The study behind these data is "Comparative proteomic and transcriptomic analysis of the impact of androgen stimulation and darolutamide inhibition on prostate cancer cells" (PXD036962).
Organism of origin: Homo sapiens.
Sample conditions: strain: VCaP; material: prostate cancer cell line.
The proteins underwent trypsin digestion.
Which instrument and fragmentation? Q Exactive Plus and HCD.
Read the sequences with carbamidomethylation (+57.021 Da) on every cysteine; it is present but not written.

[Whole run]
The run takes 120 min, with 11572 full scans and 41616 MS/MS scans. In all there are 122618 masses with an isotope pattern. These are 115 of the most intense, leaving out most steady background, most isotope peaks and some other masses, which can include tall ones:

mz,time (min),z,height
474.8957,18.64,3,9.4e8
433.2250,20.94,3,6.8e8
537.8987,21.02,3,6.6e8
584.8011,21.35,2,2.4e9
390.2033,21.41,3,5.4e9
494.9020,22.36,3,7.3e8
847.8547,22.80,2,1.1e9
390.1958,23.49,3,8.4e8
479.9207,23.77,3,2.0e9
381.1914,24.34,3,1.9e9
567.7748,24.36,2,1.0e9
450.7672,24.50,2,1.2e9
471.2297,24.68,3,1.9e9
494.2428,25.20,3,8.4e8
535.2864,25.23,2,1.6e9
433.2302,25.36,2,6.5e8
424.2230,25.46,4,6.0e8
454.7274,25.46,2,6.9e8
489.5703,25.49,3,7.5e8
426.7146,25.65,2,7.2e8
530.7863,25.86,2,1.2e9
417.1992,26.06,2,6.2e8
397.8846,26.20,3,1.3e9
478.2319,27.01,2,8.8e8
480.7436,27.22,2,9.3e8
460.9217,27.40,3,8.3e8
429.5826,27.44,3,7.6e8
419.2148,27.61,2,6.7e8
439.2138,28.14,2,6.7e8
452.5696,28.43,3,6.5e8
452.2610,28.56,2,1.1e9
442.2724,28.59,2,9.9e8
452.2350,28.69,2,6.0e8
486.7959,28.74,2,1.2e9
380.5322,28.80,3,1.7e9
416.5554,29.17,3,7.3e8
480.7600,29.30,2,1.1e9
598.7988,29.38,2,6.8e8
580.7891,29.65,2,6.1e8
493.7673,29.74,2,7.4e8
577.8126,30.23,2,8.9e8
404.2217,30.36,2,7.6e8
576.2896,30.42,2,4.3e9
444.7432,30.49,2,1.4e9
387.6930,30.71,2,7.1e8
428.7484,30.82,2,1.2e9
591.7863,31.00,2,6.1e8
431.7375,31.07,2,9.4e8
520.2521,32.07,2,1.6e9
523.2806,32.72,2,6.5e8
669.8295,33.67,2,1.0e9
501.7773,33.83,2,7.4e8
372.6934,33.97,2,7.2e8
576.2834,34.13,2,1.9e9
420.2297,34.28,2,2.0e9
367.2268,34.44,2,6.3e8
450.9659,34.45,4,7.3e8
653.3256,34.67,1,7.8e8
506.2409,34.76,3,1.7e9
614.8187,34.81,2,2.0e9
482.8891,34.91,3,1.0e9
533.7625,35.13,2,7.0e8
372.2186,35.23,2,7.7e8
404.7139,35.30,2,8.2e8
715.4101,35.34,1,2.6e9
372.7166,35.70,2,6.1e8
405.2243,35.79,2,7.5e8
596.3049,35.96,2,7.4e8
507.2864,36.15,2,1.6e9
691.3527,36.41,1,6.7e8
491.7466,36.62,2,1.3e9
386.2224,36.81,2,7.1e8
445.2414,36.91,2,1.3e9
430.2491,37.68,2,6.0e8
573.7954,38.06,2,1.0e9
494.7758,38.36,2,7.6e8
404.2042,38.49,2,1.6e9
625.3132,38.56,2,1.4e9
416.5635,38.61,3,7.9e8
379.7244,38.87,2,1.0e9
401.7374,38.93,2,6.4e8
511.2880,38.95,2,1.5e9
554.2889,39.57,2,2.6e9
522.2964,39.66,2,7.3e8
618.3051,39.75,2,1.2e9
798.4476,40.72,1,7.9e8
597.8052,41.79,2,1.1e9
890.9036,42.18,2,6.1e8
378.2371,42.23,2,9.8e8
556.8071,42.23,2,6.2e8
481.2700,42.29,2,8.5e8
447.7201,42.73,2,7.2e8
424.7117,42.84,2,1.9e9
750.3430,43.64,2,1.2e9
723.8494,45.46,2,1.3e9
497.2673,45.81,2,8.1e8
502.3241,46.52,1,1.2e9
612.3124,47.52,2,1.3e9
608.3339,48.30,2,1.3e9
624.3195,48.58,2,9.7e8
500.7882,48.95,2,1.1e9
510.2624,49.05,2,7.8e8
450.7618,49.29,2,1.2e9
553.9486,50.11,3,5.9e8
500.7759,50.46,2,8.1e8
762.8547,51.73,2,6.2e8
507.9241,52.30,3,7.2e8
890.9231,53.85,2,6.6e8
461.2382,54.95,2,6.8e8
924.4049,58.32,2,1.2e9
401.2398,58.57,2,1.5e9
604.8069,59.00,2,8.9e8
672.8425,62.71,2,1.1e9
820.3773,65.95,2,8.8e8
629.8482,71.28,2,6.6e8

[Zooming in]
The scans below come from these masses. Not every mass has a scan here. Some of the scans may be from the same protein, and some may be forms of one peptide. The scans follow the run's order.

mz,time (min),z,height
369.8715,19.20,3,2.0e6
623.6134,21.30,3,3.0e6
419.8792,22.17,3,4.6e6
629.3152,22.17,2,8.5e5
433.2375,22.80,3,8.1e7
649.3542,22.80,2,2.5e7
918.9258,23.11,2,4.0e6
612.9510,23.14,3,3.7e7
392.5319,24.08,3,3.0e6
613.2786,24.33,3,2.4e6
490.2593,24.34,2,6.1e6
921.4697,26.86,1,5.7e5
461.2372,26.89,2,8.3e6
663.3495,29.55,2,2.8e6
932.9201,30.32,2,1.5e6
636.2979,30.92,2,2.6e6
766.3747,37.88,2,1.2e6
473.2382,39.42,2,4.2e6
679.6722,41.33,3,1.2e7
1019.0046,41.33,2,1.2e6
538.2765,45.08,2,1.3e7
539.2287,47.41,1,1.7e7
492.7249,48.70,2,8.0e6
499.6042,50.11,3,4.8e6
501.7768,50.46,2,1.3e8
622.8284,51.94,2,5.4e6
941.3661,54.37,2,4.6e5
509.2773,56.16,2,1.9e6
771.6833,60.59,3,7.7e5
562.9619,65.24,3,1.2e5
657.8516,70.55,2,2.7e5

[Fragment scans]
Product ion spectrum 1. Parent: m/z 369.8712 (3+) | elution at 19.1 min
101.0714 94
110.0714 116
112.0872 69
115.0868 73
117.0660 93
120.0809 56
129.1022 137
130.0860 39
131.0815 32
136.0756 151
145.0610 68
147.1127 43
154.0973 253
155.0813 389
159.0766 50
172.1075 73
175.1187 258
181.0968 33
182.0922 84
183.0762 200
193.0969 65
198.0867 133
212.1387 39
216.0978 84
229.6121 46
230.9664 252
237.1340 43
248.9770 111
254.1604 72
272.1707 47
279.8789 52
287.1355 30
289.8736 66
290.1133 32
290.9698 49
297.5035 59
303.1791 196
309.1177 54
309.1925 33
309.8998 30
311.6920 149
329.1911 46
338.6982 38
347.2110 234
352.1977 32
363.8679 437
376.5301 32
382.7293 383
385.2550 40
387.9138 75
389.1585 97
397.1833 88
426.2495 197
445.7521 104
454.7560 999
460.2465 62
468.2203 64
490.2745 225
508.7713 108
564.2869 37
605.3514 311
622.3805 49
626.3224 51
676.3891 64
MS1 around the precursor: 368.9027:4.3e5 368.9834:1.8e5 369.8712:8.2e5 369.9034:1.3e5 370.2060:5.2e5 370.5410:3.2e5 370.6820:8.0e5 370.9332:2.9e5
Assignment: QAGSAAPRPPR (confidence 0.99)
Protein: Conserved oligomeric Golgi complex subunit 1 (COG1, Q8WTW3)
Ions assigned:
101.0714,a1
112.0872,imm(R-NH3)
117.0660,int(GS-CO)
131.0815,int(SA-CO)
145.0610,int(GS)
159.0766,int(SA)
172.1075,a2
175.1187,y1
182.0922,b2-H2O
183.0762,b2-NH3
198.0867,int(AGS-H2O)
216.0978,int(AGS)
254.1604,y2-H2O
272.1707,y2
287.1355,int(AGSA)
303.1791,y5-NH3^2+
311.6920,y5^2+
338.6982,y6-NH3^2+
347.2110,y6^2+
352.1977,y3-NH3
363.8679,prec-H2O^3+
382.7293,y7^2+
397.1833,b5-H2O
426.2495,y8^2+
445.7521,y9-H2O^2+
454.7560,y9^2+
468.2203,b6-H2O
490.2745,y10^2+
605.3514,y5-NH3
622.3805,y5
676.3891,y6-NH3

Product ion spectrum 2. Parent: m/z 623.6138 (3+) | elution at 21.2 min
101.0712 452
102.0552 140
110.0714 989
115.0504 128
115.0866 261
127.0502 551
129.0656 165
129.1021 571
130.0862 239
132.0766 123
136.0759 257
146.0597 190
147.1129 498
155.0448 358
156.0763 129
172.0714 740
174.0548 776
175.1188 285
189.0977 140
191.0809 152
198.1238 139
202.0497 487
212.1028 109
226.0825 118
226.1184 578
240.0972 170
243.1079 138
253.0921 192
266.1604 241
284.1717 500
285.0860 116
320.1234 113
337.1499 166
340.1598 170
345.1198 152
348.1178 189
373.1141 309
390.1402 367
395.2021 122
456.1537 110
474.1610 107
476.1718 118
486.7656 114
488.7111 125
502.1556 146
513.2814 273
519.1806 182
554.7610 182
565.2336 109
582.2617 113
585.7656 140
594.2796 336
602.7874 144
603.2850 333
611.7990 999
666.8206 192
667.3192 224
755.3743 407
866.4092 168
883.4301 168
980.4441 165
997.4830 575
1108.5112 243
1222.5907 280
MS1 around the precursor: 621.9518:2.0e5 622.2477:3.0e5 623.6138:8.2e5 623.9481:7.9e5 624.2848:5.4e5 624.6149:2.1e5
Assignment: GNW(+31.99)EQPQNQNQTQHK (confidence 0.90)
Protein: Ubiquitin-associated protein 2-like (UBAP2L, Q14157)
Ions assigned:
101.0712,imm(Q)
102.0552,imm(E)
110.0714,imm(H)
129.1021,y1-H2O
130.0862,y1-NH3
147.1129,y1
155.0448,b2-NH3
172.0714,b2
198.1238,int(QP-CO)
226.1184,int(QP)
243.1079,int(QN)
266.1604,y2-H2O
284.1717,y2
320.1234,int(W(+31.99)E-CO)
340.1598,int(PQN)
348.1178,int(W(+31.99)E)
373.1141,b3-NH3
390.1402,b3
395.2021,y3-NH3
502.1556,b4-NH3
513.2814,y4
519.1806,b4
554.7610,y9-NH3^2+
582.2617,int(PQNQN)
602.7874,y10-H2O^2+
603.2850,y10-NH3^2+
611.7990,y10^2+
666.8206,y11-H2O^2+
667.3192,y11-NH3^2+
755.3743,y6
866.4092,y7-NH3
883.4301,y7
980.4441,y8-NH3
997.4830,y8
1108.5112,y9-NH3
1222.5907,y10

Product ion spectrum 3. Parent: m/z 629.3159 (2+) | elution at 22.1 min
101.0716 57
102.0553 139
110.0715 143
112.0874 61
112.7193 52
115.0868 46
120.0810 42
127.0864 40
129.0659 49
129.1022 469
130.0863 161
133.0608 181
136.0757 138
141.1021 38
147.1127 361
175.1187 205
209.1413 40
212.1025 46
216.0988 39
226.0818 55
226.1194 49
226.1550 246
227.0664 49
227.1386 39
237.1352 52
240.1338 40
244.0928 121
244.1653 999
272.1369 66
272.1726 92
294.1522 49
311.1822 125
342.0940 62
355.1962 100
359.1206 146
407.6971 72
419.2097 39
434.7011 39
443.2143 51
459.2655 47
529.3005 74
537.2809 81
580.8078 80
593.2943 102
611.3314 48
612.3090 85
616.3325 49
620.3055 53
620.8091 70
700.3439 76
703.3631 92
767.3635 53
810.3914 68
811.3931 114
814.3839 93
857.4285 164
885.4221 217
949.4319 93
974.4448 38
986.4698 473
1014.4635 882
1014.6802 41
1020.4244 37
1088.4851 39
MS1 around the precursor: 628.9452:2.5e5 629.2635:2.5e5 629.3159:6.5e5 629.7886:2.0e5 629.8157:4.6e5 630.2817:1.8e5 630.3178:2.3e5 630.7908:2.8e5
Assignment: GPRPEYNAEPK (confidence 0.99)
Protein: Protein Shroom2 (SHROOM2, Q13796)
Ions assigned:
102.0553,imm(E)
112.0874,imm(R-NH3)
127.0864,a2
129.1022,y1-H2O
130.0863,y1-NH3
136.0757,imm(Y)
147.1127,y1
226.1550,y2-H2O
227.1386,y2-NH3
244.1653,y2
294.1522,b3-NH3
311.1822,b3
355.1962,y3-H2O
407.6971,b7^2+
434.7011,b8-NH3^2+
443.2143,b8^2+
537.2809,b5
620.3055,prec-H2O^2+
620.8091,prec-H2O^2+ isotope
700.3439,b6
814.3839,b7
857.4285,a8
885.4221,b8
986.4698,a9
1014.4635,b9

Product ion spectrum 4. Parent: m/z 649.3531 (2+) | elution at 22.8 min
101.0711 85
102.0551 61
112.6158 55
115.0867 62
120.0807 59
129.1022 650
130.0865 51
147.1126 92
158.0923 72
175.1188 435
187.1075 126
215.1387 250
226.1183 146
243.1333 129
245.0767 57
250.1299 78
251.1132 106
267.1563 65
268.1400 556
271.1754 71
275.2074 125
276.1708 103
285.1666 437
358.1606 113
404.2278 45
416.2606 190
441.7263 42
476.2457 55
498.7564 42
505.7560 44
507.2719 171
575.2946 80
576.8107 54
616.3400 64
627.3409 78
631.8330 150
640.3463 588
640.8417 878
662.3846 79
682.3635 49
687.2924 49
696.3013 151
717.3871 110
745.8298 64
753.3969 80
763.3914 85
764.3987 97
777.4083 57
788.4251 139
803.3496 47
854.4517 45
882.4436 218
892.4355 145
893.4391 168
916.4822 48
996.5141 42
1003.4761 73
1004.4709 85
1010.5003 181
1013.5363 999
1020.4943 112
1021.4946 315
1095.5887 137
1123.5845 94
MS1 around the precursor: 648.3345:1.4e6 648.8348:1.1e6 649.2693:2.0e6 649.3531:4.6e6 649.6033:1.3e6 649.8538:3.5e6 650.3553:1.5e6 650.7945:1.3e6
Assignment: QRPQATAEQIR (confidence 0.99)
Protein: Ubiquitin-associated protein 2-like (UBAP2L, Q14157)
Ions assigned:
101.0711,a1
102.0551,imm(E)
158.0923,y1-NH3
175.1188,y1
226.1183,int(PQ)
267.1563,b2-H2O
268.1400,b2-NH3
271.1754,y2-NH3
285.1666,b2
416.2606,y3
441.7263,b8^2+
498.7564,y9-NH3^2+
505.7560,b9^2+
507.2719,y9^2+
576.8107,y10-NH3^2+
616.3400,y5
640.3463,prec-H2O^2+
640.8417,prec-NH3^2+
682.3635,b6
717.3871,y6
753.3969,b7
788.4251,y7
854.4517,a8
882.4436,b8
916.4822,y8
996.5141,y9-NH3
1010.5003,b9
1013.5363,y9
1095.5887,a10
1123.5845,b10
Probable co-eluting peptide: FKQESTVATER (2+), giving b2 276.1708, b3 404.2278, y4 476.2457, y7 763.3914, y8 892.4355, y9 1020.4943

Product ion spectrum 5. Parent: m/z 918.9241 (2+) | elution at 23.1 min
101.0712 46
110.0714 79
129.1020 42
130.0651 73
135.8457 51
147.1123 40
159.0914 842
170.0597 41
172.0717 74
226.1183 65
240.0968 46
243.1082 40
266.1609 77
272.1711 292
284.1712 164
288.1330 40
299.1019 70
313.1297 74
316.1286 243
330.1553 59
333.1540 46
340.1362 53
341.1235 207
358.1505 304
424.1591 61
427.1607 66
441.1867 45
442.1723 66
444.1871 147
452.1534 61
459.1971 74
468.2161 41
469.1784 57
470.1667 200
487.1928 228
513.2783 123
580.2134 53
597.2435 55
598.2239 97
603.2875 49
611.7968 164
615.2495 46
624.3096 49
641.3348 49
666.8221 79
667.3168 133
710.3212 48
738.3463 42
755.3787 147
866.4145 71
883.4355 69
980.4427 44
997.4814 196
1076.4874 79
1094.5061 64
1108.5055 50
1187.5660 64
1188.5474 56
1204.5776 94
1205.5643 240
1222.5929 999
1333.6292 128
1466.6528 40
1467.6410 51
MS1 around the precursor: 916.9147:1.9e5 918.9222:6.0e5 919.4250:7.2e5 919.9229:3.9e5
Against scan 2, the neutral mass is about 31.99 Da lighter. The peaks in common include that scan's y1, y2, y4, y6, y7, y8, y10 and y10^2+. Shifted by that mass: scan 2's b3 to 358.1505, b4 to 487.1928.
Assignment: GNWEQPQNQNQTQHK (confidence 0.99)
Protein: Ubiquitin-associated protein 2-like (UBAP2L, Q14157)
Ions assigned:
101.0712,imm(Q)
110.0714,imm(H)
129.1020,y1-H2O
147.1123,y1
159.0914,imm(W)
172.0717,b2
226.1183,int(QP)
243.1082,int(QN)
266.1609,y2-H2O
284.1712,y2
288.1330,int(WE-CO)
316.1286,int(WE)
330.1553,a3
340.1362,b3-H2O
341.1235,b3-NH3
358.1505,b3
444.1871,int(WEQ)
459.1971,a4
468.2161,int(QPQN)
469.1784,b4-H2O
470.1667,b4-NH3
487.1928,b4
513.2783,y4
597.2435,b5-H2O
598.2239,b5-NH3
603.2875,y10-NH3^2+
611.7968,y10^2+
615.2495,b5
624.3096,y5-NH3
641.3348,y5
666.8221,y11-H2O^2+
667.3168,y11-NH3^2+
710.3212,int(PQNQNQ)
738.3463,y6-NH3
755.3787,y6
866.4145,y7-NH3
883.4355,y7
980.4427,y8-NH3
997.4814,y8
1108.5055,y9-NH3
1204.5776,y10-H2O
1205.5643,y10-NH3
1222.5929,y10
1333.6292,y11-NH3

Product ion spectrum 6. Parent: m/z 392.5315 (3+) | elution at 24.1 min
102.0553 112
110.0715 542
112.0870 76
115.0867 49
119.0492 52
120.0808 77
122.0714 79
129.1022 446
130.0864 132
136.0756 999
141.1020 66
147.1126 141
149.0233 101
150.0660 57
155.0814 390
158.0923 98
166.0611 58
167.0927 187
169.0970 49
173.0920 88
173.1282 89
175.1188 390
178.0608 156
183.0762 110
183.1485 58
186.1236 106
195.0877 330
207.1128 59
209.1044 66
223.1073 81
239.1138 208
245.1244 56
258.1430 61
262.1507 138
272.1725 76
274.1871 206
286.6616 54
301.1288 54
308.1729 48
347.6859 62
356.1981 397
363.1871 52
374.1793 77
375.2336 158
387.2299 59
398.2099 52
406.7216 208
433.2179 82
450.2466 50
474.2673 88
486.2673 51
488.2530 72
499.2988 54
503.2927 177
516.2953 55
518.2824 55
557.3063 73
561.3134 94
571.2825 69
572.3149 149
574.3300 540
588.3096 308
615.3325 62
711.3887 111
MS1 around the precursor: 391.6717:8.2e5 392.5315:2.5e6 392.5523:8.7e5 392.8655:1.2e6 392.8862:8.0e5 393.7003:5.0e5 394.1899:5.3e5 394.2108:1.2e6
Assignment: EAYTHAQISR (confidence 0.99)
Protein: Serine/threonine-protein kinase ATR (ATR, Q13535)
Ions assigned:
102.0553,a1
110.0715,imm(H)
112.0870,imm(R-NH3)
136.0756,imm(Y)
158.0923,y1-NH3
173.0920,a2
175.1188,y1
183.0762,b2-H2O
209.1044,int(HA)
239.1138,int(TH)
245.1244,y2-NH3
262.1507,y2
347.6859,y6-NH3^2+
356.1981,y6^2+
375.2336,y3
398.2099,y7-NH3^2+
406.7216,y7^2+
450.2466,int(HAQI)
486.2673,y4-NH3
488.2530,y8^2+
503.2927,y4
557.3063,y5-NH3
574.3300,y5
711.3887,y6

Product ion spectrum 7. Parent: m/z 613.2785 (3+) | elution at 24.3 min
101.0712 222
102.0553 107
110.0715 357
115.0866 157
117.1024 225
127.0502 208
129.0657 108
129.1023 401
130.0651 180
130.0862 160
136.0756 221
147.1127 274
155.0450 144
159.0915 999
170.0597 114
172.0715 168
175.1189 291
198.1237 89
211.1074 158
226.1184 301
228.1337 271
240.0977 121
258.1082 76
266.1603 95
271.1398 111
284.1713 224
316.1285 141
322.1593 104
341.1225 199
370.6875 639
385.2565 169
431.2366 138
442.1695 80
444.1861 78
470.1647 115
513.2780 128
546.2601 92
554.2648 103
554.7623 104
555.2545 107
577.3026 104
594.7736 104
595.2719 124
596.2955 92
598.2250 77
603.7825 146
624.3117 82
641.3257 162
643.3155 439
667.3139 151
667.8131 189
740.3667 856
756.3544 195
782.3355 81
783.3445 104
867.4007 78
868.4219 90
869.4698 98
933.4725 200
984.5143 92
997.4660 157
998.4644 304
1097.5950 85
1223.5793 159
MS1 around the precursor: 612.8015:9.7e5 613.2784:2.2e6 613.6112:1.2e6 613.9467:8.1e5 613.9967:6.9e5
Relative to scan 5, the neutral mass is about 0.98 Da heavier. The peaks in common include scan 5's b2, y1, y2 and y4. Moved by the same mass: that scan's y8 to 998.4644, y10 to 1223.5793.
Assignment: GNWEQPQNQN(+0.98)QTQHK (confidence 0.95)
Protein: Ubiquitin-associated protein 2-like (UBAP2L, Q14157)
Ions assigned:
101.0712,imm(Q)
102.0553,imm(E)
110.0715,imm(H)
129.1023,y1-H2O
130.0862,y1-NH3
147.1127,y1
155.0450,b2-NH3
159.0915,imm(W)
172.0715,b2
266.1603,y2-H2O
284.1713,y2
341.1225,b3-NH3
444.1861,int(WEQ)
470.1647,b4-NH3
513.2780,y4
554.7623,y9-H2O^2+
555.2545,y9-NH3^2+
598.2250,b5-NH3
603.7825,y10-NH3^2+
624.3117,y5-NH3
667.3139,y11-H2O^2+
667.8131,y11-NH3^2+
867.4007,y7-NH3
998.4644,y8
1223.5793,y10

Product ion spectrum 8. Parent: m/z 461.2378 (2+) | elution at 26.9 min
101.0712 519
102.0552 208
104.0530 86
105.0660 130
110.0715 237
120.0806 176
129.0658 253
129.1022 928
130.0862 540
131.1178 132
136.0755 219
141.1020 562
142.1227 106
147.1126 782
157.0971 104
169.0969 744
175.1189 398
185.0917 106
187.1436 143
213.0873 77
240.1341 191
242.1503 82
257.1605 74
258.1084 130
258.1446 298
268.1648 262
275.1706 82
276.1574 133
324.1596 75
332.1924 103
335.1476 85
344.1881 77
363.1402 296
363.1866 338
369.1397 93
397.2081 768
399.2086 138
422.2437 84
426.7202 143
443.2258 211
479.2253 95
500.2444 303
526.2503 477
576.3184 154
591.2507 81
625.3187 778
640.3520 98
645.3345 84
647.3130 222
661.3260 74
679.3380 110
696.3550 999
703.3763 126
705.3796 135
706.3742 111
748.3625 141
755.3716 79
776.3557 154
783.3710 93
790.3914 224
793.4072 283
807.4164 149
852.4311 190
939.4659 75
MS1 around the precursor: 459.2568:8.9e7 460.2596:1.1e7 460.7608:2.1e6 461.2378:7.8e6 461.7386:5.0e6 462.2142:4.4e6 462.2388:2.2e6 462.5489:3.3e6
Assignment: GAPAVYSEK (confidence 0.99)
Protein: Unconventional myosin-XVIIIa (MYO18A, Q92614)
Ions assigned:
101.0712,a2
102.0552,imm(E)
129.0658,b2
129.1022,y1-H2O
130.0862,y1-NH3
136.0755,imm(Y)
141.1020,int(AP-CO)
147.1126,y1
169.0969,int(AP)
240.1341,int(APA)
258.1446,y2-H2O
268.1648,int(PAV)
276.1574,y2
363.1866,y3
397.2081,y7^2+
526.2503,y4
625.3187,y5
696.3550,y6
793.4072,y7

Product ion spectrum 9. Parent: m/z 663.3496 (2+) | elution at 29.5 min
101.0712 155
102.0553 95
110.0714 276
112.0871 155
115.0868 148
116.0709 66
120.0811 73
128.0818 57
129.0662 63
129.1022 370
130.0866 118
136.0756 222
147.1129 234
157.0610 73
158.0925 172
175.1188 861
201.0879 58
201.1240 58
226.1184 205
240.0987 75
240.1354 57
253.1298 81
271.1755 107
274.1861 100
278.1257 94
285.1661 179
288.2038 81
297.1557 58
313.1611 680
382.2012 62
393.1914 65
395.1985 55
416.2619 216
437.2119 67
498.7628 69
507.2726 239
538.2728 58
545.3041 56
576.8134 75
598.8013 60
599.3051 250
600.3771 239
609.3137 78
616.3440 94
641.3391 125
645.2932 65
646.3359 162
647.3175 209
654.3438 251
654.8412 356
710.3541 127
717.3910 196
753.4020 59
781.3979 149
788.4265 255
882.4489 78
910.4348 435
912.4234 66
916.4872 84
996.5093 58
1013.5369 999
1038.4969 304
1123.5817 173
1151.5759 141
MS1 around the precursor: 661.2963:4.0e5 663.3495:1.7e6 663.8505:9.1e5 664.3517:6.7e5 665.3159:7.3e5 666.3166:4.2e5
Against scan 4, the neutral mass is about 27.99 Da heavier. Shared peaks include scan 4's y1, y3, y5, y6, y7, y8, y9 and y9^2+. Shifted by that mass: that scan's b2 to 313.1611, b6 to 710.3541, b7 to 781.3979, b8 to 910.4348, b9 to 1038.4969.
Assignment: (+27.99)-QRPQATAEQIR (confidence 0.90)
Protein: Ubiquitin-associated protein 2-like (UBAP2L, Q14157)
Ions assigned:
101.0712,imm(Q)
102.0553,imm(E)
112.0871,imm(R-NH3)
129.0662,a1
157.0610,b1
158.0925,y1-NH3
175.1188,y1
201.0879,int(AE)
226.1184,int(PQ)
271.1755,y2-NH3
285.1661,a2
288.2038,y2
297.1557,int(PQA)
313.1611,b2
382.2012,b7-H2O^2+
393.1914,b3-NH3
416.2619,y3
498.7628,y9-NH3^2+
507.2726,y9^2+
538.2728,b4
545.3041,y4
576.8134,y10-NH3^2+
609.3137,b5
616.3440,y5
654.3438,prec-H2O^2+
654.8412,prec-NH3^2+
710.3541,b6
717.3910,y6
753.4020,a7
781.3979,b7
788.4265,y7
882.4489,a8
910.4348,b8
916.4872,y8
996.5093,y9-NH3
1013.5369,y9
1038.4969,b9
1123.5817,a10
1151.5759,b10

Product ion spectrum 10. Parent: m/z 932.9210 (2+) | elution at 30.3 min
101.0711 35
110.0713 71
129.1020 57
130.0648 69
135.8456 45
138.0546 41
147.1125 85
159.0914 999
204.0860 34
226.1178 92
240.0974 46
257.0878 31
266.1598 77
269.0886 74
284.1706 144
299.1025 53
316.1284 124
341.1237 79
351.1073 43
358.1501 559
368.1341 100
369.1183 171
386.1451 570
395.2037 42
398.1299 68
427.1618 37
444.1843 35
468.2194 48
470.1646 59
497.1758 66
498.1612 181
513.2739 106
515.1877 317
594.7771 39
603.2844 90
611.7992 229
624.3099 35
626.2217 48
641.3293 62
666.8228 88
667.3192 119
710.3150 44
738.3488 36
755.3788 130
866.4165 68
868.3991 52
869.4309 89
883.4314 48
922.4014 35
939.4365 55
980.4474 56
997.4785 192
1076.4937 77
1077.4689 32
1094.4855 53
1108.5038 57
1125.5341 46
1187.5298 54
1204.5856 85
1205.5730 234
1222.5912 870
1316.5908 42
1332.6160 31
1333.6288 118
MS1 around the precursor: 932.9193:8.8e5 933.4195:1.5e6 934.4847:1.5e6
Relative to scan 5, the neutral mass is about 27.99 Da heavier. The peaks in common include that scan's y2, y4, y5, y6, y7, y8, y10 and y10^2+. Moved by the same mass: scan 5's b3 to 386.1451, b4 to 515.1877.
Assignment: (+27.99)-GNWEQPQNQNQTQHK (confidence 0.65)
Protein: Ubiquitin-associated protein 2-like (UBAP2L, Q14157), if the peptide is right
Ions assigned:
101.0711,imm(Q)
110.0713,imm(H)
129.1020,y1-H2O
147.1125,y1
159.0914,imm(W)
226.1178,int(QP)
266.1598,y2-H2O
284.1706,y2
316.1284,int(WE)
358.1501,a3
368.1341,b3-H2O
369.1183,b3-NH3
386.1451,b3
395.2037,y3-NH3
444.1843,int(WEQ)
468.2194,int(QPQN)
497.1758,b4-H2O
498.1612,b4-NH3
513.2739,y4
515.1877,b4
603.2844,y10-NH3^2+
611.7992,y10^2+
624.3099,y5-NH3
626.2217,b5-NH3
641.3293,y5
666.8228,y11-H2O^2+
667.3192,y11-NH3^2+
710.3150,int(PQNQNQ)
738.3488,y6-NH3
755.3788,y6
866.4165,y7-NH3
883.4314,y7
980.4474,y8-NH3
997.4785,y8
1108.5038,y9-NH3
1125.5341,y9
1204.5856,y10-H2O
1205.5730,y10-NH3
1222.5912,y10
1333.6288,y11-NH3

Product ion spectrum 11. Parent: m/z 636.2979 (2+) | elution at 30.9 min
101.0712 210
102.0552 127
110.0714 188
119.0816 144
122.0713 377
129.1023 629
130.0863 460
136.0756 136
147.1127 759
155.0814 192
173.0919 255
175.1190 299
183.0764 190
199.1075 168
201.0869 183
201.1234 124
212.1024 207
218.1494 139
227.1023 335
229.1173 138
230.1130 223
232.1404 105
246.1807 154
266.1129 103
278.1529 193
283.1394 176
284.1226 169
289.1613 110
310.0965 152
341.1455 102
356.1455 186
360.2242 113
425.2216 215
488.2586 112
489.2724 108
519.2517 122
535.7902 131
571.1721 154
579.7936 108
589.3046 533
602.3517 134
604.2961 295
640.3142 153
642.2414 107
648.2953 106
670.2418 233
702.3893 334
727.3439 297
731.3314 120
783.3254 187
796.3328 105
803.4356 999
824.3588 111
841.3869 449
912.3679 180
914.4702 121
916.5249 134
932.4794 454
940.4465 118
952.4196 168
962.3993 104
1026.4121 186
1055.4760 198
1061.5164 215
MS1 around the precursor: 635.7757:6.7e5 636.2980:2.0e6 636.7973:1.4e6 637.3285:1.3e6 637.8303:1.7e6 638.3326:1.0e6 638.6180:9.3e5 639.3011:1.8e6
Assignment: (+27.99)-HCNMVLENVK (confidence 0.85)
Protein: Small nuclear ribonucleoprotein Sm D2 (SNRPD2, P62316)
Ions assigned:
102.0552,imm(E)
110.0714,imm(H)
129.1023,y1-H2O
130.0863,y1-NH3
147.1127,y1
246.1807,y2
360.2242,y3
571.1721,b4
602.3517,y5
670.2418,b5
783.3254,b6
912.3679,b7
1026.4121,b8
Probable co-eluting peptide: EATQNSSQFMK (2+), giving b2 201.0869, y2 278.1529, y3 425.2216, y5 640.3142, y6 727.3439, y7 841.3869

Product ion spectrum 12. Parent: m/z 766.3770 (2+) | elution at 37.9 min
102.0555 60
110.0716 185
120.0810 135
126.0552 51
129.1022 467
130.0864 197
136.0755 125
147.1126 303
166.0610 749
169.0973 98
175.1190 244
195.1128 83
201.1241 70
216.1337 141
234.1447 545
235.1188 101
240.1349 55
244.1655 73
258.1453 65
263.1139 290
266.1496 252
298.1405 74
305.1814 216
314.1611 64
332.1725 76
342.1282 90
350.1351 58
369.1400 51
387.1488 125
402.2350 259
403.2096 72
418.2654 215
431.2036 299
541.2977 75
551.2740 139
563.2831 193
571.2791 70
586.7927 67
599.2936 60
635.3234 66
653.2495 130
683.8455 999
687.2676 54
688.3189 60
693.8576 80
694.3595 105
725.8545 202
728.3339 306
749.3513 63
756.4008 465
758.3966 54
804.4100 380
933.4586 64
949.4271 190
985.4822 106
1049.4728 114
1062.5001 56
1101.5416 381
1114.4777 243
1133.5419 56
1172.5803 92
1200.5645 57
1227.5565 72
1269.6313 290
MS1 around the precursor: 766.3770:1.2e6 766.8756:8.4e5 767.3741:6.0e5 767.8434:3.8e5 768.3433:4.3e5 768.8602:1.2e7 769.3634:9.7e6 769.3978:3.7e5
Assignment: (+27.99)-HPPAPAEPSSDLASK (confidence 0.85)
Protein: Ribosome-binding protein 1 (RRBP1, Q9P2E9)
Ions assigned:
102.0555,imm(E)
110.0716,imm(H)
129.1022,y1-H2O
130.0864,y1-NH3
147.1126,y1
166.0610,b1
169.0973,int(PA)
195.1128,int(PP)
216.1337,y2-H2O
234.1447,y2
235.1188,a2
240.1349,int(APA)
263.1139,b2
266.1496,int(PPA)
298.1405,int(PAE)
305.1814,y3
332.1725,a3
387.1488,int(PSSD)
403.2096,a4
418.2654,y4
431.2036,b4
551.2740,y11^2+
563.2831,int(PPAPAE)
586.7927,y12^2+
599.2936,b6
635.3234,y13^2+
683.8455,y14^2+
728.3339,b7
804.4100,y8
933.4586,y9
1101.5416,y11
1114.4777,b11
1172.5803,y12
1227.5565,b12
1269.6313,y13

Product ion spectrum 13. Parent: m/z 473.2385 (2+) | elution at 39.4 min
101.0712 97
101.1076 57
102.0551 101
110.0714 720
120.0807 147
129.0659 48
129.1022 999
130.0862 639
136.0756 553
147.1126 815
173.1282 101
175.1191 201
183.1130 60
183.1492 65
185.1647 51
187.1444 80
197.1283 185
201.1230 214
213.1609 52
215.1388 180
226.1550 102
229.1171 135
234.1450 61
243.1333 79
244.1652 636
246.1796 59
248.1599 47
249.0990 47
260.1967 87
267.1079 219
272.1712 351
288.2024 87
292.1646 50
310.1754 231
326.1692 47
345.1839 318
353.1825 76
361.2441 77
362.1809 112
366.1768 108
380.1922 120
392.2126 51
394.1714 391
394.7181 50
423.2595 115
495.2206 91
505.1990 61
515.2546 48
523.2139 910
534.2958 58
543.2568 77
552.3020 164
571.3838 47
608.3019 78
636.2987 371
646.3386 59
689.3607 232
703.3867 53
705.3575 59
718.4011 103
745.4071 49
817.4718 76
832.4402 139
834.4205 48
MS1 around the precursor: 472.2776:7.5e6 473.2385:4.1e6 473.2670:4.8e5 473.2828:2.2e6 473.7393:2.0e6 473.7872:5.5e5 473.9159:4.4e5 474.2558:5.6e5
Assignment: (+27.99)-EVHELYK (confidence 0.90)
Protein: RNA-binding protein RO60 (RO60, P10155)
Ions assigned:
101.1076,imm(K)
102.0551,imm(E)
110.0714,imm(H)
129.1022,y1-H2O
130.0862,y1-NH3
136.0756,imm(Y)
147.1126,y1
215.1388,int(EL-CO)
229.1171,a2
243.1333,int(EL)
249.0990,int(HE-H2O)
267.1079,int(HE)
292.1646,y2-H2O
310.1754,y2
345.1839,y5^2+
362.1809,int(HEL-H2O)
366.1768,a3
380.1922,int(HEL)
394.1714,b3
394.7181,y6^2+
423.2595,y3
495.2206,a4
505.1990,b4-H2O
523.2139,b4
534.2958,y4-H2O
543.2568,int(HELY)
552.3020,y4
608.3019,a5
636.2987,b5
689.3607,y5

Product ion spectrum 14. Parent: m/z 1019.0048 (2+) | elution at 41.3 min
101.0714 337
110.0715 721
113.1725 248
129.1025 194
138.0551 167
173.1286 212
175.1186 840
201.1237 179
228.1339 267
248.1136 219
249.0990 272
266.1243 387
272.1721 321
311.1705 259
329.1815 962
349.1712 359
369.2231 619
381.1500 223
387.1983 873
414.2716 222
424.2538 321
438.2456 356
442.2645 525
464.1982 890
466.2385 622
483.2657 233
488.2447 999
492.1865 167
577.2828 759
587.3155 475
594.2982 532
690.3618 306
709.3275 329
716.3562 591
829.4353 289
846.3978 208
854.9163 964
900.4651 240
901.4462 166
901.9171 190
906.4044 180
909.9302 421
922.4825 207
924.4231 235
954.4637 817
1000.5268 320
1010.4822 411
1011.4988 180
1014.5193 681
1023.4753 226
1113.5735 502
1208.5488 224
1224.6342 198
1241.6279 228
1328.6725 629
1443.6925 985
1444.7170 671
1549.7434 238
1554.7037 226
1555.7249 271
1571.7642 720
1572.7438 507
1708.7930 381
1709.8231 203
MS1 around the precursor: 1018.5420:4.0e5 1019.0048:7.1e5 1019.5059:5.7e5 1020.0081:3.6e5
Assignment: TVQHQDSQVNALEVTPDR (confidence 0.99)
Protein: Target of rapamycin complex subunit LST8 (MLST8, Q9BVC4)
Ions assigned:
101.0714,imm(Q)
110.0715,imm(H)
173.1286,a2
175.1186,y1
201.1237,b2
228.1339,int(VQ)
266.1243,int(QH)
311.1705,b3-H2O
329.1815,b3
381.1500,int(HQD)
387.1983,y3
438.2456,a4
466.2385,b4
488.2447,y4
577.2828,b5-NH3
587.3155,y5
594.2982,b5
709.3275,b6
716.3562,y6
829.4353,y7
846.3978,y15-NH3^2+
854.9163,y15^2+
900.4651,y8
906.4044,b8-H2O
909.9302,y16-H2O^2+
924.4231,b8
1010.4822,prec-NH3^2+
1014.5193,y9
1023.4753,b9
1113.5735,y10
1208.5488,b11
1224.6342,y11-NH3
1241.6279,y11
1328.6725,y12
1443.6925,y13
1549.7434,b14
1571.7642,y14
1708.7930,y15

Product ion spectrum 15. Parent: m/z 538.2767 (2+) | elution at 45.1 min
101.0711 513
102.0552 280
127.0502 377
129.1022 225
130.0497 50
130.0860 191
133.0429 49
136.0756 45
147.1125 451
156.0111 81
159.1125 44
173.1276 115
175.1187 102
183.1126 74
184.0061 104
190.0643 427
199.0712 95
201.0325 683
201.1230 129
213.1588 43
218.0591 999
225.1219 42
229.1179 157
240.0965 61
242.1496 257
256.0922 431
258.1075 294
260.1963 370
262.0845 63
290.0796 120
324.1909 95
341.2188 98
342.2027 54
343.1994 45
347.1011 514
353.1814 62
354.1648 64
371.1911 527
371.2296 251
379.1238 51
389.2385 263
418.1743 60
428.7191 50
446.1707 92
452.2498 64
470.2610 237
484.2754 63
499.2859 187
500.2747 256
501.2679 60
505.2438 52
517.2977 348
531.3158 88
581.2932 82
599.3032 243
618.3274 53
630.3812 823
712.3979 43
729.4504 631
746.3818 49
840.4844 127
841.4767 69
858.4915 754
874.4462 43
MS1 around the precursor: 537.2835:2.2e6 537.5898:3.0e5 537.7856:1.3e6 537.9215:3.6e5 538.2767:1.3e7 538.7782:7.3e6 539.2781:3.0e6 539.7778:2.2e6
Assignment: GCEVIQEIK (confidence 0.99)
Protein: RNA-binding protein RO60 (RO60, P10155)
Ions assigned:
101.0711,imm(Q)
102.0552,imm(E)
129.1022,y1-H2O
130.0860,y1-NH3
133.0429,imm(C(cam))
147.1125,y1
190.0643,a2
201.1230,int(EV-CO)
213.1588,int(VI)
218.0591,b2
229.1179,int(EV)
240.0965,int(QE-H2O)
242.1496,int(IQ)
258.1075,int(QE)
260.1963,y2
262.0845,int(CE-CO)
290.0796,int(CE)
324.1909,int(EVI-H2O)
341.2188,int(VIQ)
342.2027,int(EVI)
347.1011,b3
353.1814,int(IQE-H2O)
371.1911,int(IQE)
371.2296,y3-H2O
389.2385,y3
418.1743,a4
446.1707,b4
470.2610,int(EVIQ)
484.2754,int(IQEI)
499.2859,y4-H2O
500.2747,y4-NH3
517.2977,y4
630.3812,y5
729.4504,y6
840.4844,y7-H2O
858.4915,y7

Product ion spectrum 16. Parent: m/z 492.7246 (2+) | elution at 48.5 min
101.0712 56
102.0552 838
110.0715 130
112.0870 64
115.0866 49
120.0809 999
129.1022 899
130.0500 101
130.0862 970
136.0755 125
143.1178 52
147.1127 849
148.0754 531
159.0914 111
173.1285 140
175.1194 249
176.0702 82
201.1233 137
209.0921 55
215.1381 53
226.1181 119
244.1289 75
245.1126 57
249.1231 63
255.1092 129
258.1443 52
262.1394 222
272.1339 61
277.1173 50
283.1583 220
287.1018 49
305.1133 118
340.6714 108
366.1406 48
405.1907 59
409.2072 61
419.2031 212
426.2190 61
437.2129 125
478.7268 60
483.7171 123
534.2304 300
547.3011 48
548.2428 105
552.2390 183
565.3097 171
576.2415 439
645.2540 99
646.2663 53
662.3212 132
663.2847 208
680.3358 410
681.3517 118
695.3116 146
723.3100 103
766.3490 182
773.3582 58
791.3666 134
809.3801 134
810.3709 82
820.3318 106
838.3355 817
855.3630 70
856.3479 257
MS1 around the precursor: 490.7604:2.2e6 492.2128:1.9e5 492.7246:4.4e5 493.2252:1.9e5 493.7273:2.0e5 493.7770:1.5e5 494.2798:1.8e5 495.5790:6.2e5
Assignment: (+27.99)-FEDRFDK (confidence 0.90)
Protein: Transmembrane 9 superfamily member 3 (TM9SF3, Q9HD45)
Ions assigned:
102.0552,imm(E)
112.0870,imm(R-NH3)
120.0809,imm(F)
129.1022,y1-H2O
130.0862,y1-NH3
147.1127,y1
148.0754,a1
176.0702,b1
244.1289,y2-H2O
245.1126,y2-NH3
262.1394,y2
272.1339,int(DR)
277.1173,a2
283.1583,y4^2+
287.1018,b2-H2O
305.1133,b2
340.6714,y5^2+
405.1907,y6^2+
409.2072,y3
419.2031,int(DRF)
483.7171,prec-H2O^2+
534.2304,int(DRFD)
547.3011,y4-H2O
548.2428,a4
565.3097,y4
576.2415,b4
662.3212,y5-H2O
680.3358,y5
695.3116,a5
723.3100,b5
791.3666,y6-H2O
809.3801,y6
820.3318,b6-H2O
838.3355,b6

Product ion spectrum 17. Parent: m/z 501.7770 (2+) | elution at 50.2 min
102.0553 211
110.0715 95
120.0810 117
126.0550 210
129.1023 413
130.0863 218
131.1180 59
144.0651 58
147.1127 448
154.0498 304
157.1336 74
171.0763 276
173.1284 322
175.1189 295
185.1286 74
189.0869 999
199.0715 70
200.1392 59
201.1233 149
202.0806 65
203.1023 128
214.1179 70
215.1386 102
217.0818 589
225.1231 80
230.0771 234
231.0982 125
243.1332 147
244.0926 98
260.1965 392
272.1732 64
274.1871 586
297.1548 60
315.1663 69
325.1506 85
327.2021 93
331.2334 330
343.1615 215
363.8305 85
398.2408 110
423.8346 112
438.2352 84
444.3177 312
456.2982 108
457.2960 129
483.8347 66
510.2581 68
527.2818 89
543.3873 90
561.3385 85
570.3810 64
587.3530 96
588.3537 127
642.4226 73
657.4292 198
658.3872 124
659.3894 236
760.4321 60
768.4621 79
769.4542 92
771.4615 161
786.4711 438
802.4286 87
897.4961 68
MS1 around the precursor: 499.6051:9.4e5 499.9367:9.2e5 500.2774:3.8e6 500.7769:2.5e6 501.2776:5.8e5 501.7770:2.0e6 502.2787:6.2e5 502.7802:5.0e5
Assignment: SEENVLALK (confidence 0.99)
Protein: HMG domain-containing protein 3 (HMGXB3, Q12766)
Ions assigned:
102.0553,imm(E)
129.1023,y1-H2O
130.0863,y1-NH3
147.1127,y1
189.0869,a2
199.0715,b2-H2O
217.0818,b2
260.1965,y2
325.1506,int(ENV-H2O)
327.2021,int(NVL)
331.2334,y3
343.1615,int(ENV)
398.2408,int(NVLA)
444.3177,y4
543.3873,y5
657.4292,y6
768.4621,y7-H2O
786.4711,y7
897.4961,y8-H2O

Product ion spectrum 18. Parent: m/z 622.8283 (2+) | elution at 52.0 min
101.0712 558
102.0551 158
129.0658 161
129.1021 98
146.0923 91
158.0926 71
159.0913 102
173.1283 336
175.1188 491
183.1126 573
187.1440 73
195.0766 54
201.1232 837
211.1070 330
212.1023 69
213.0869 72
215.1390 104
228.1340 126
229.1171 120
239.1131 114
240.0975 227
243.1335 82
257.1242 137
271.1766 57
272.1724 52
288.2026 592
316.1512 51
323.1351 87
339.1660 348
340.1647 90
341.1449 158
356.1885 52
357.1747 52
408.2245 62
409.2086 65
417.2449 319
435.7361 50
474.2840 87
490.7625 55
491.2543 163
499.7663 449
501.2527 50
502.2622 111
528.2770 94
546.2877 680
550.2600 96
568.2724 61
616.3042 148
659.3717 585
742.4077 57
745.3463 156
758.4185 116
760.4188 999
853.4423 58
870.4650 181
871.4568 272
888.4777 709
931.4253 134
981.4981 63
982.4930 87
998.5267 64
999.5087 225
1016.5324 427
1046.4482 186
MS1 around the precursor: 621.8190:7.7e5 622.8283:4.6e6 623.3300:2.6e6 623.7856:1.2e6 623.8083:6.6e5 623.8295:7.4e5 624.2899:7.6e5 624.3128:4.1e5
Assignment: EVQQTLEELR (confidence 0.99)
Protein: S1 RNA-binding domain-containing protein 1 (SRBD1, Q8N5C6)
Ions assigned:
101.0712,imm(Q)
102.0551,a1
158.0926,y1-NH3
175.1188,y1
187.1440,int(TL-CO)
201.1232,a2
211.1070,b2-H2O
215.1390,int(TL)
228.1340,int(VQ)
229.1171,b2
243.1335,int(LE)
257.1242,int(QQ)
271.1766,y2-NH3
288.2026,y2
339.1660,b3-H2O
357.1747,b3
417.2449,y3
435.7361,y7-H2O^2+
499.7663,y8-H2O^2+
528.2770,y4-H2O
546.2877,y4
568.2724,b5-H2O
659.3717,y5
742.4077,y6-H2O
760.4188,y6
870.4650,y7-H2O
871.4568,y7-NH3
888.4777,y7
998.5267,y8-H2O
999.5087,y8-NH3
1016.5324,y8
Probable co-eluting peptide: SLDWENPTER (2+), giving b3 316.1512, y4 502.2622, y5 616.3042, y6 745.3463, y7 931.4253, y8 1046.4482

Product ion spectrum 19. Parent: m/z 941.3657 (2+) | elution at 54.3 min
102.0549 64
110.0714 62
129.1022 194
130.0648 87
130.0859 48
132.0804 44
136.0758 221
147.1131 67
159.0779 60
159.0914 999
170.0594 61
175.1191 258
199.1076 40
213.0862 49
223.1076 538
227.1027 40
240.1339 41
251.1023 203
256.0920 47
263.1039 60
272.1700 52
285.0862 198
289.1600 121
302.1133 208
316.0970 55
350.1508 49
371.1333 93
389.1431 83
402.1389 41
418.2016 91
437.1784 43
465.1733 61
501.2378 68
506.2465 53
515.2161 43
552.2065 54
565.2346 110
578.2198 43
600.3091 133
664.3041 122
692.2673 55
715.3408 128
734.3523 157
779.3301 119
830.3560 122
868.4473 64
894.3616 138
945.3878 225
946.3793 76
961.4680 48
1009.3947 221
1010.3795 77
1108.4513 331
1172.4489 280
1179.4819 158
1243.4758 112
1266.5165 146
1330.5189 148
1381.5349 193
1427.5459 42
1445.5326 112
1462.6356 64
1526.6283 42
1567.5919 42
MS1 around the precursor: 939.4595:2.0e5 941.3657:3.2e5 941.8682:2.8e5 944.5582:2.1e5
Assignment: SYWDSAYDDDVM(+15.99)ENR (confidence 0.99)
Protein: Sorting nexin-17 (SNX17, Q15036)
Ions assigned:
102.0549,imm(E)
136.0758,imm(Y)
159.0914,imm(W)
175.1191,y1
223.1076,a2
251.1023,b2
289.1600,y2
302.1133,int(WD)
350.1508,int(YW)
371.1333,int(WDS-H2O)
389.1431,int(WDS)
418.2016,y3
437.1784,b3
465.1733,int(YWD)
501.2378,y4-CH4SO
552.2065,b4
565.2346,y4
578.2198,y9-NH3^2+
600.3091,y5-CH4SO
664.3041,y5
692.2673,b6-H2O
779.3301,y6
830.3560,y7-CH4SO
894.3616,y7
945.3878,y8-CH4SO
1009.3947,y8
1108.4513,y9-CH4SO
1172.4489,y9
1179.4819,y10-CH4SO
1243.4758,y10
1266.5165,y11-CH4SO
1330.5189,y11
1381.5349,y12-CH4SO
1427.5459,y12-H2O
1445.5326,y12

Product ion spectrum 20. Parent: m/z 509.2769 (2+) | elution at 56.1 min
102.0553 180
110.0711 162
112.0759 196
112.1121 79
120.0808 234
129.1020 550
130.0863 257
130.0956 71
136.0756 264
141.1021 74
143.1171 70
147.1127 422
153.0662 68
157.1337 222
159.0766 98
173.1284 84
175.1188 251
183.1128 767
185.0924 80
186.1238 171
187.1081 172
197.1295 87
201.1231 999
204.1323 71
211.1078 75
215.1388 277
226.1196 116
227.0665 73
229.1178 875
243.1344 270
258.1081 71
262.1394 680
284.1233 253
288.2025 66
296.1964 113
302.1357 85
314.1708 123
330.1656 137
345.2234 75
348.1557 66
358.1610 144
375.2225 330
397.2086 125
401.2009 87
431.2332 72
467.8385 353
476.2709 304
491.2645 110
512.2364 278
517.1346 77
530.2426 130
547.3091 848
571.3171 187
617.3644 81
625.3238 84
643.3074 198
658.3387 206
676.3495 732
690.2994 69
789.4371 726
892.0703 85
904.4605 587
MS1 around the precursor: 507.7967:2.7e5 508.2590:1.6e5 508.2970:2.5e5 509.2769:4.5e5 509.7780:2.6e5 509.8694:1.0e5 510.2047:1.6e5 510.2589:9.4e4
Assignment: LDLEATIDK (confidence 0.99)
Protein: Serine/threonine-protein kinase ATR (ATR, Q13535)
Ions assigned:
102.0553,imm(E)
129.1020,y1-H2O
130.0863,y1-NH3
147.1127,y1
197.1295,int(TI-H2O)
201.1231,a2
211.1078,b2-H2O
215.1388,int(TI)
229.1178,b2
243.1344,int(LE)
262.1394,y2
284.1233,int(EAT-H2O)
302.1357,int(EAT)
314.1708,int(LEA)
330.1656,y6-NH3^2+
358.1610,int(DLE)
375.2225,y3
401.2009,int(ATID)
476.2709,y4
547.3091,y5
625.3238,b6-H2O
658.3387,y6-H2O
676.3495,y6
789.4371,y7
904.4605,y8

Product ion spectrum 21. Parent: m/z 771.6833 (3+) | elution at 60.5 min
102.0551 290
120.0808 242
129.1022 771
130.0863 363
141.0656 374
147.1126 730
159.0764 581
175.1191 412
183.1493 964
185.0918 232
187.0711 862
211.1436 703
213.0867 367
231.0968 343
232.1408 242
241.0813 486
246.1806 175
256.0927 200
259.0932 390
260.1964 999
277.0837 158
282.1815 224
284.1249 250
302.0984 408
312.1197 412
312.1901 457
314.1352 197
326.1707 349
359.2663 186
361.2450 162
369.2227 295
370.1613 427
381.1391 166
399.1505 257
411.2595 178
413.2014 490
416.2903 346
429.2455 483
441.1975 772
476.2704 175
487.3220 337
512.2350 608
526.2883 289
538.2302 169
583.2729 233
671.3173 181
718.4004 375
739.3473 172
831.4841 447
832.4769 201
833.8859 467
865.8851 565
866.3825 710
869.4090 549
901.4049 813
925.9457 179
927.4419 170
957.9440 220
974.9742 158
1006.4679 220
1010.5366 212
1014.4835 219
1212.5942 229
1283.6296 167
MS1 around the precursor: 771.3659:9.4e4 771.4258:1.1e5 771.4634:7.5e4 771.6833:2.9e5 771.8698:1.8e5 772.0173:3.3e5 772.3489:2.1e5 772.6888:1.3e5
Assignment: GEDPLAGDQNDHDM(+15.99)DSIAGVLK (confidence 0.90)
Protein: SLIT-ROBO Rho GTPase-activating protein 2 (SRGAP2, O75044)
Ions assigned:
102.0551,imm(E)
129.1022,y1-H2O
130.0863,y1-NH3
147.1126,y1
159.0764,a2
187.0711,b2
260.1964,y2
282.1815,int(PLA)
302.0984,b3
326.1707,int(DPL)
359.2663,y3
381.1391,b4-H2O
399.1505,b4
416.2903,y4
487.3220,y5
512.2350,b5
583.2729,b6
671.3173,y19^3+
833.8859,y16-CH4SO^2+
865.8851,y16^2+
866.3825,y16^2+ isotope
869.4090,y17-CH4SO^2+
901.4049,y17^2+
925.9457,y18-CH4SO^2+
957.9440,y18^2+
1006.4679,y19^2+

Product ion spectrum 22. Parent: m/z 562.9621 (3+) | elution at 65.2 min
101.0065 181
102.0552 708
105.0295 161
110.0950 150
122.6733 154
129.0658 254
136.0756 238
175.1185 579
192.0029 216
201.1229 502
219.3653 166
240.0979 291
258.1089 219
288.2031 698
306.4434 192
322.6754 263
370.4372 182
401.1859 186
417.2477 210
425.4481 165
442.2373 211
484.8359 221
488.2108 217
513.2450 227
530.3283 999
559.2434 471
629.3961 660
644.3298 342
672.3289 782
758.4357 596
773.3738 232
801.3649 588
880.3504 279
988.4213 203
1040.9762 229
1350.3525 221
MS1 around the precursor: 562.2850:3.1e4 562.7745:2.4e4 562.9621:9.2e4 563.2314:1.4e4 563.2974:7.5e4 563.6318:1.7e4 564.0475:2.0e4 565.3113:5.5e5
Assignment: SERDALEQEVIELR (confidence 0.99)
Protein: Progesterone-induced-blocking factor 1 (PIBF1, Q8WXW3)
Ions assigned:
102.0552,imm(E)
175.1185,y1
240.0979,int(EQ-H2O)
258.1089,int(EQ)
288.2031,y2
401.1859,b7^2+
417.2477,y3
488.2108,b4
530.3283,y4
559.2434,b5
629.3961,y5
644.3298,a6
672.3289,b6
758.4357,y6
773.3738,a7
801.3649,b7

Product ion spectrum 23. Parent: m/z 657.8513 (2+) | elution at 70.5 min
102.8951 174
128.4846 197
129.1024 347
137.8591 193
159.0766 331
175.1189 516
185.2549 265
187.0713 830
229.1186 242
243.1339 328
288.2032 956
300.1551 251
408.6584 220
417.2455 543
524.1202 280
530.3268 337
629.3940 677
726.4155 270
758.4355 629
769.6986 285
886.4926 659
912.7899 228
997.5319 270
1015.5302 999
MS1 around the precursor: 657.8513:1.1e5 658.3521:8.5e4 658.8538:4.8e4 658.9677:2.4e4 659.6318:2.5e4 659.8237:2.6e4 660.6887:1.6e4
Compared with scan 22, this peptide measures about 372.18 Da lighter. Shared peaks include scan 22's y1, y2, y3, y4, y5 and y6. Moved by the same mass: scan 22's b5 to 187.0713 (b2 here), b6 to 300.1551 (b3 here).
Assignment: DALEQEVIELR (confidence 0.99)
Protein: Progesterone-induced-blocking factor 1 (PIBF1, Q8WXW3)
Ions assigned:
159.0766,a2
175.1189,y1
187.0713,b2
229.1186,int(EV)
243.1339,int(LE)
288.2032,y2
300.1551,b3
417.2455,y3
530.3268,y4
629.3940,y5
758.4355,y6
886.4926,y7
997.5319,y8-H2O
1015.5302,y8

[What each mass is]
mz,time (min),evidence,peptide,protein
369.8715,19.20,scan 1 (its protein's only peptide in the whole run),QAGSAAPRPPR,COG1 (rests on one peptide)
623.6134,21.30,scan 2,GNW(+31.99)EQPQNQNQTQHK,UBAP2L
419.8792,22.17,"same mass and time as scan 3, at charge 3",GPRPEYNAEPK,SHROOM2
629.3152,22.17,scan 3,GPRPEYNAEPK,SHROOM2
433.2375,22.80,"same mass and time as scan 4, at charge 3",QRPQATAEQIR,UBAP2L
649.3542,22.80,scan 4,QRPQATAEQIR,UBAP2L
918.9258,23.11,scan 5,GNWEQPQNQNQTQHK,UBAP2L
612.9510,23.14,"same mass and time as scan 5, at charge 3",GNWEQPQNQNQTQHK,UBAP2L
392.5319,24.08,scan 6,EAYTHAQISR,ATR
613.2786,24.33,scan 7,GNWEQPQNQN(+0.98)QTQHK,UBAP2L
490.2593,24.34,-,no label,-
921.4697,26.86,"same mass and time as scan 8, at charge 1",GAPAVYSEK,MYO18A
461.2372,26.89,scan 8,GAPAVYSEK,MYO18A
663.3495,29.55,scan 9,(+27.99)-QRPQATAEQIR,UBAP2L
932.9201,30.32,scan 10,(+27.99)-GNWEQPQNQNQTQHK (uncertain),"UBAP2L, if the peptide is right"
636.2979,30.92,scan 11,(+27.99)-HCNMVLENVK,SNRPD2
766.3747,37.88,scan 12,(+27.99)-HPPAPAEPSSDLASK,RRBP1
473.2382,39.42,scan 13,(+27.99)-EVHELYK,RO60
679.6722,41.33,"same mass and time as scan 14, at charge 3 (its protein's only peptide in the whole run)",TVQHQDSQVNALEVTPDR,MLST8 (rests on one peptide)
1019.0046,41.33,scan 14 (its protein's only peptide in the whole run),TVQHQDSQVNALEVTPDR,MLST8 (rests on one peptide)
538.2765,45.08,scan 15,GCEVIQEIK,RO60
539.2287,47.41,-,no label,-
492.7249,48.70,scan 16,(+27.99)-FEDRFDK,TM9SF3
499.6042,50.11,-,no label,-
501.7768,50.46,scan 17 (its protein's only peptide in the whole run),SEENVLALK,HMGXB3 (rests on one peptide)
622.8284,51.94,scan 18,EVQQTLEELR,SRBD1
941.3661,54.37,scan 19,SYWDSAYDDDVM(+15.99)ENR,SNX17
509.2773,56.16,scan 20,LDLEATIDK,ATR
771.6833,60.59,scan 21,GEDPLAGDQNDHDM(+15.99)DSIAGVLK,SRGAP2
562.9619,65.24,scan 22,SERDALEQEVIELR,PIBF1
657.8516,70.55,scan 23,DALEQEVIELR,PIBF1

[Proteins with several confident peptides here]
- Scans 2, 4, 5, 7 and 9: 2 peptides of Ubiquitin-associated protein 2-like (UBAP2L, Q14157). These scans cover residues 12-37 of its 1087 residues. Scan 10 may belong here too.
- Scans 6 and 20: 2 peptides of Serine/threonine-protein kinase ATR (ATR, Q13535). These scans cover residues 557-565 and 852-861 of its 2644 residues.
- Scans 13 and 15: 2 peptides of RNA-binding protein RO60 (RO60, P10155). These scans cover residues 70-78 and 208-214 of its 538 residues.
- Scans 22 and 23: 2 peptides of Progesterone-induced-blocking factor 1 (PIBF1, Q8WXW3). These scans cover residues 269-282 of its 757 residues.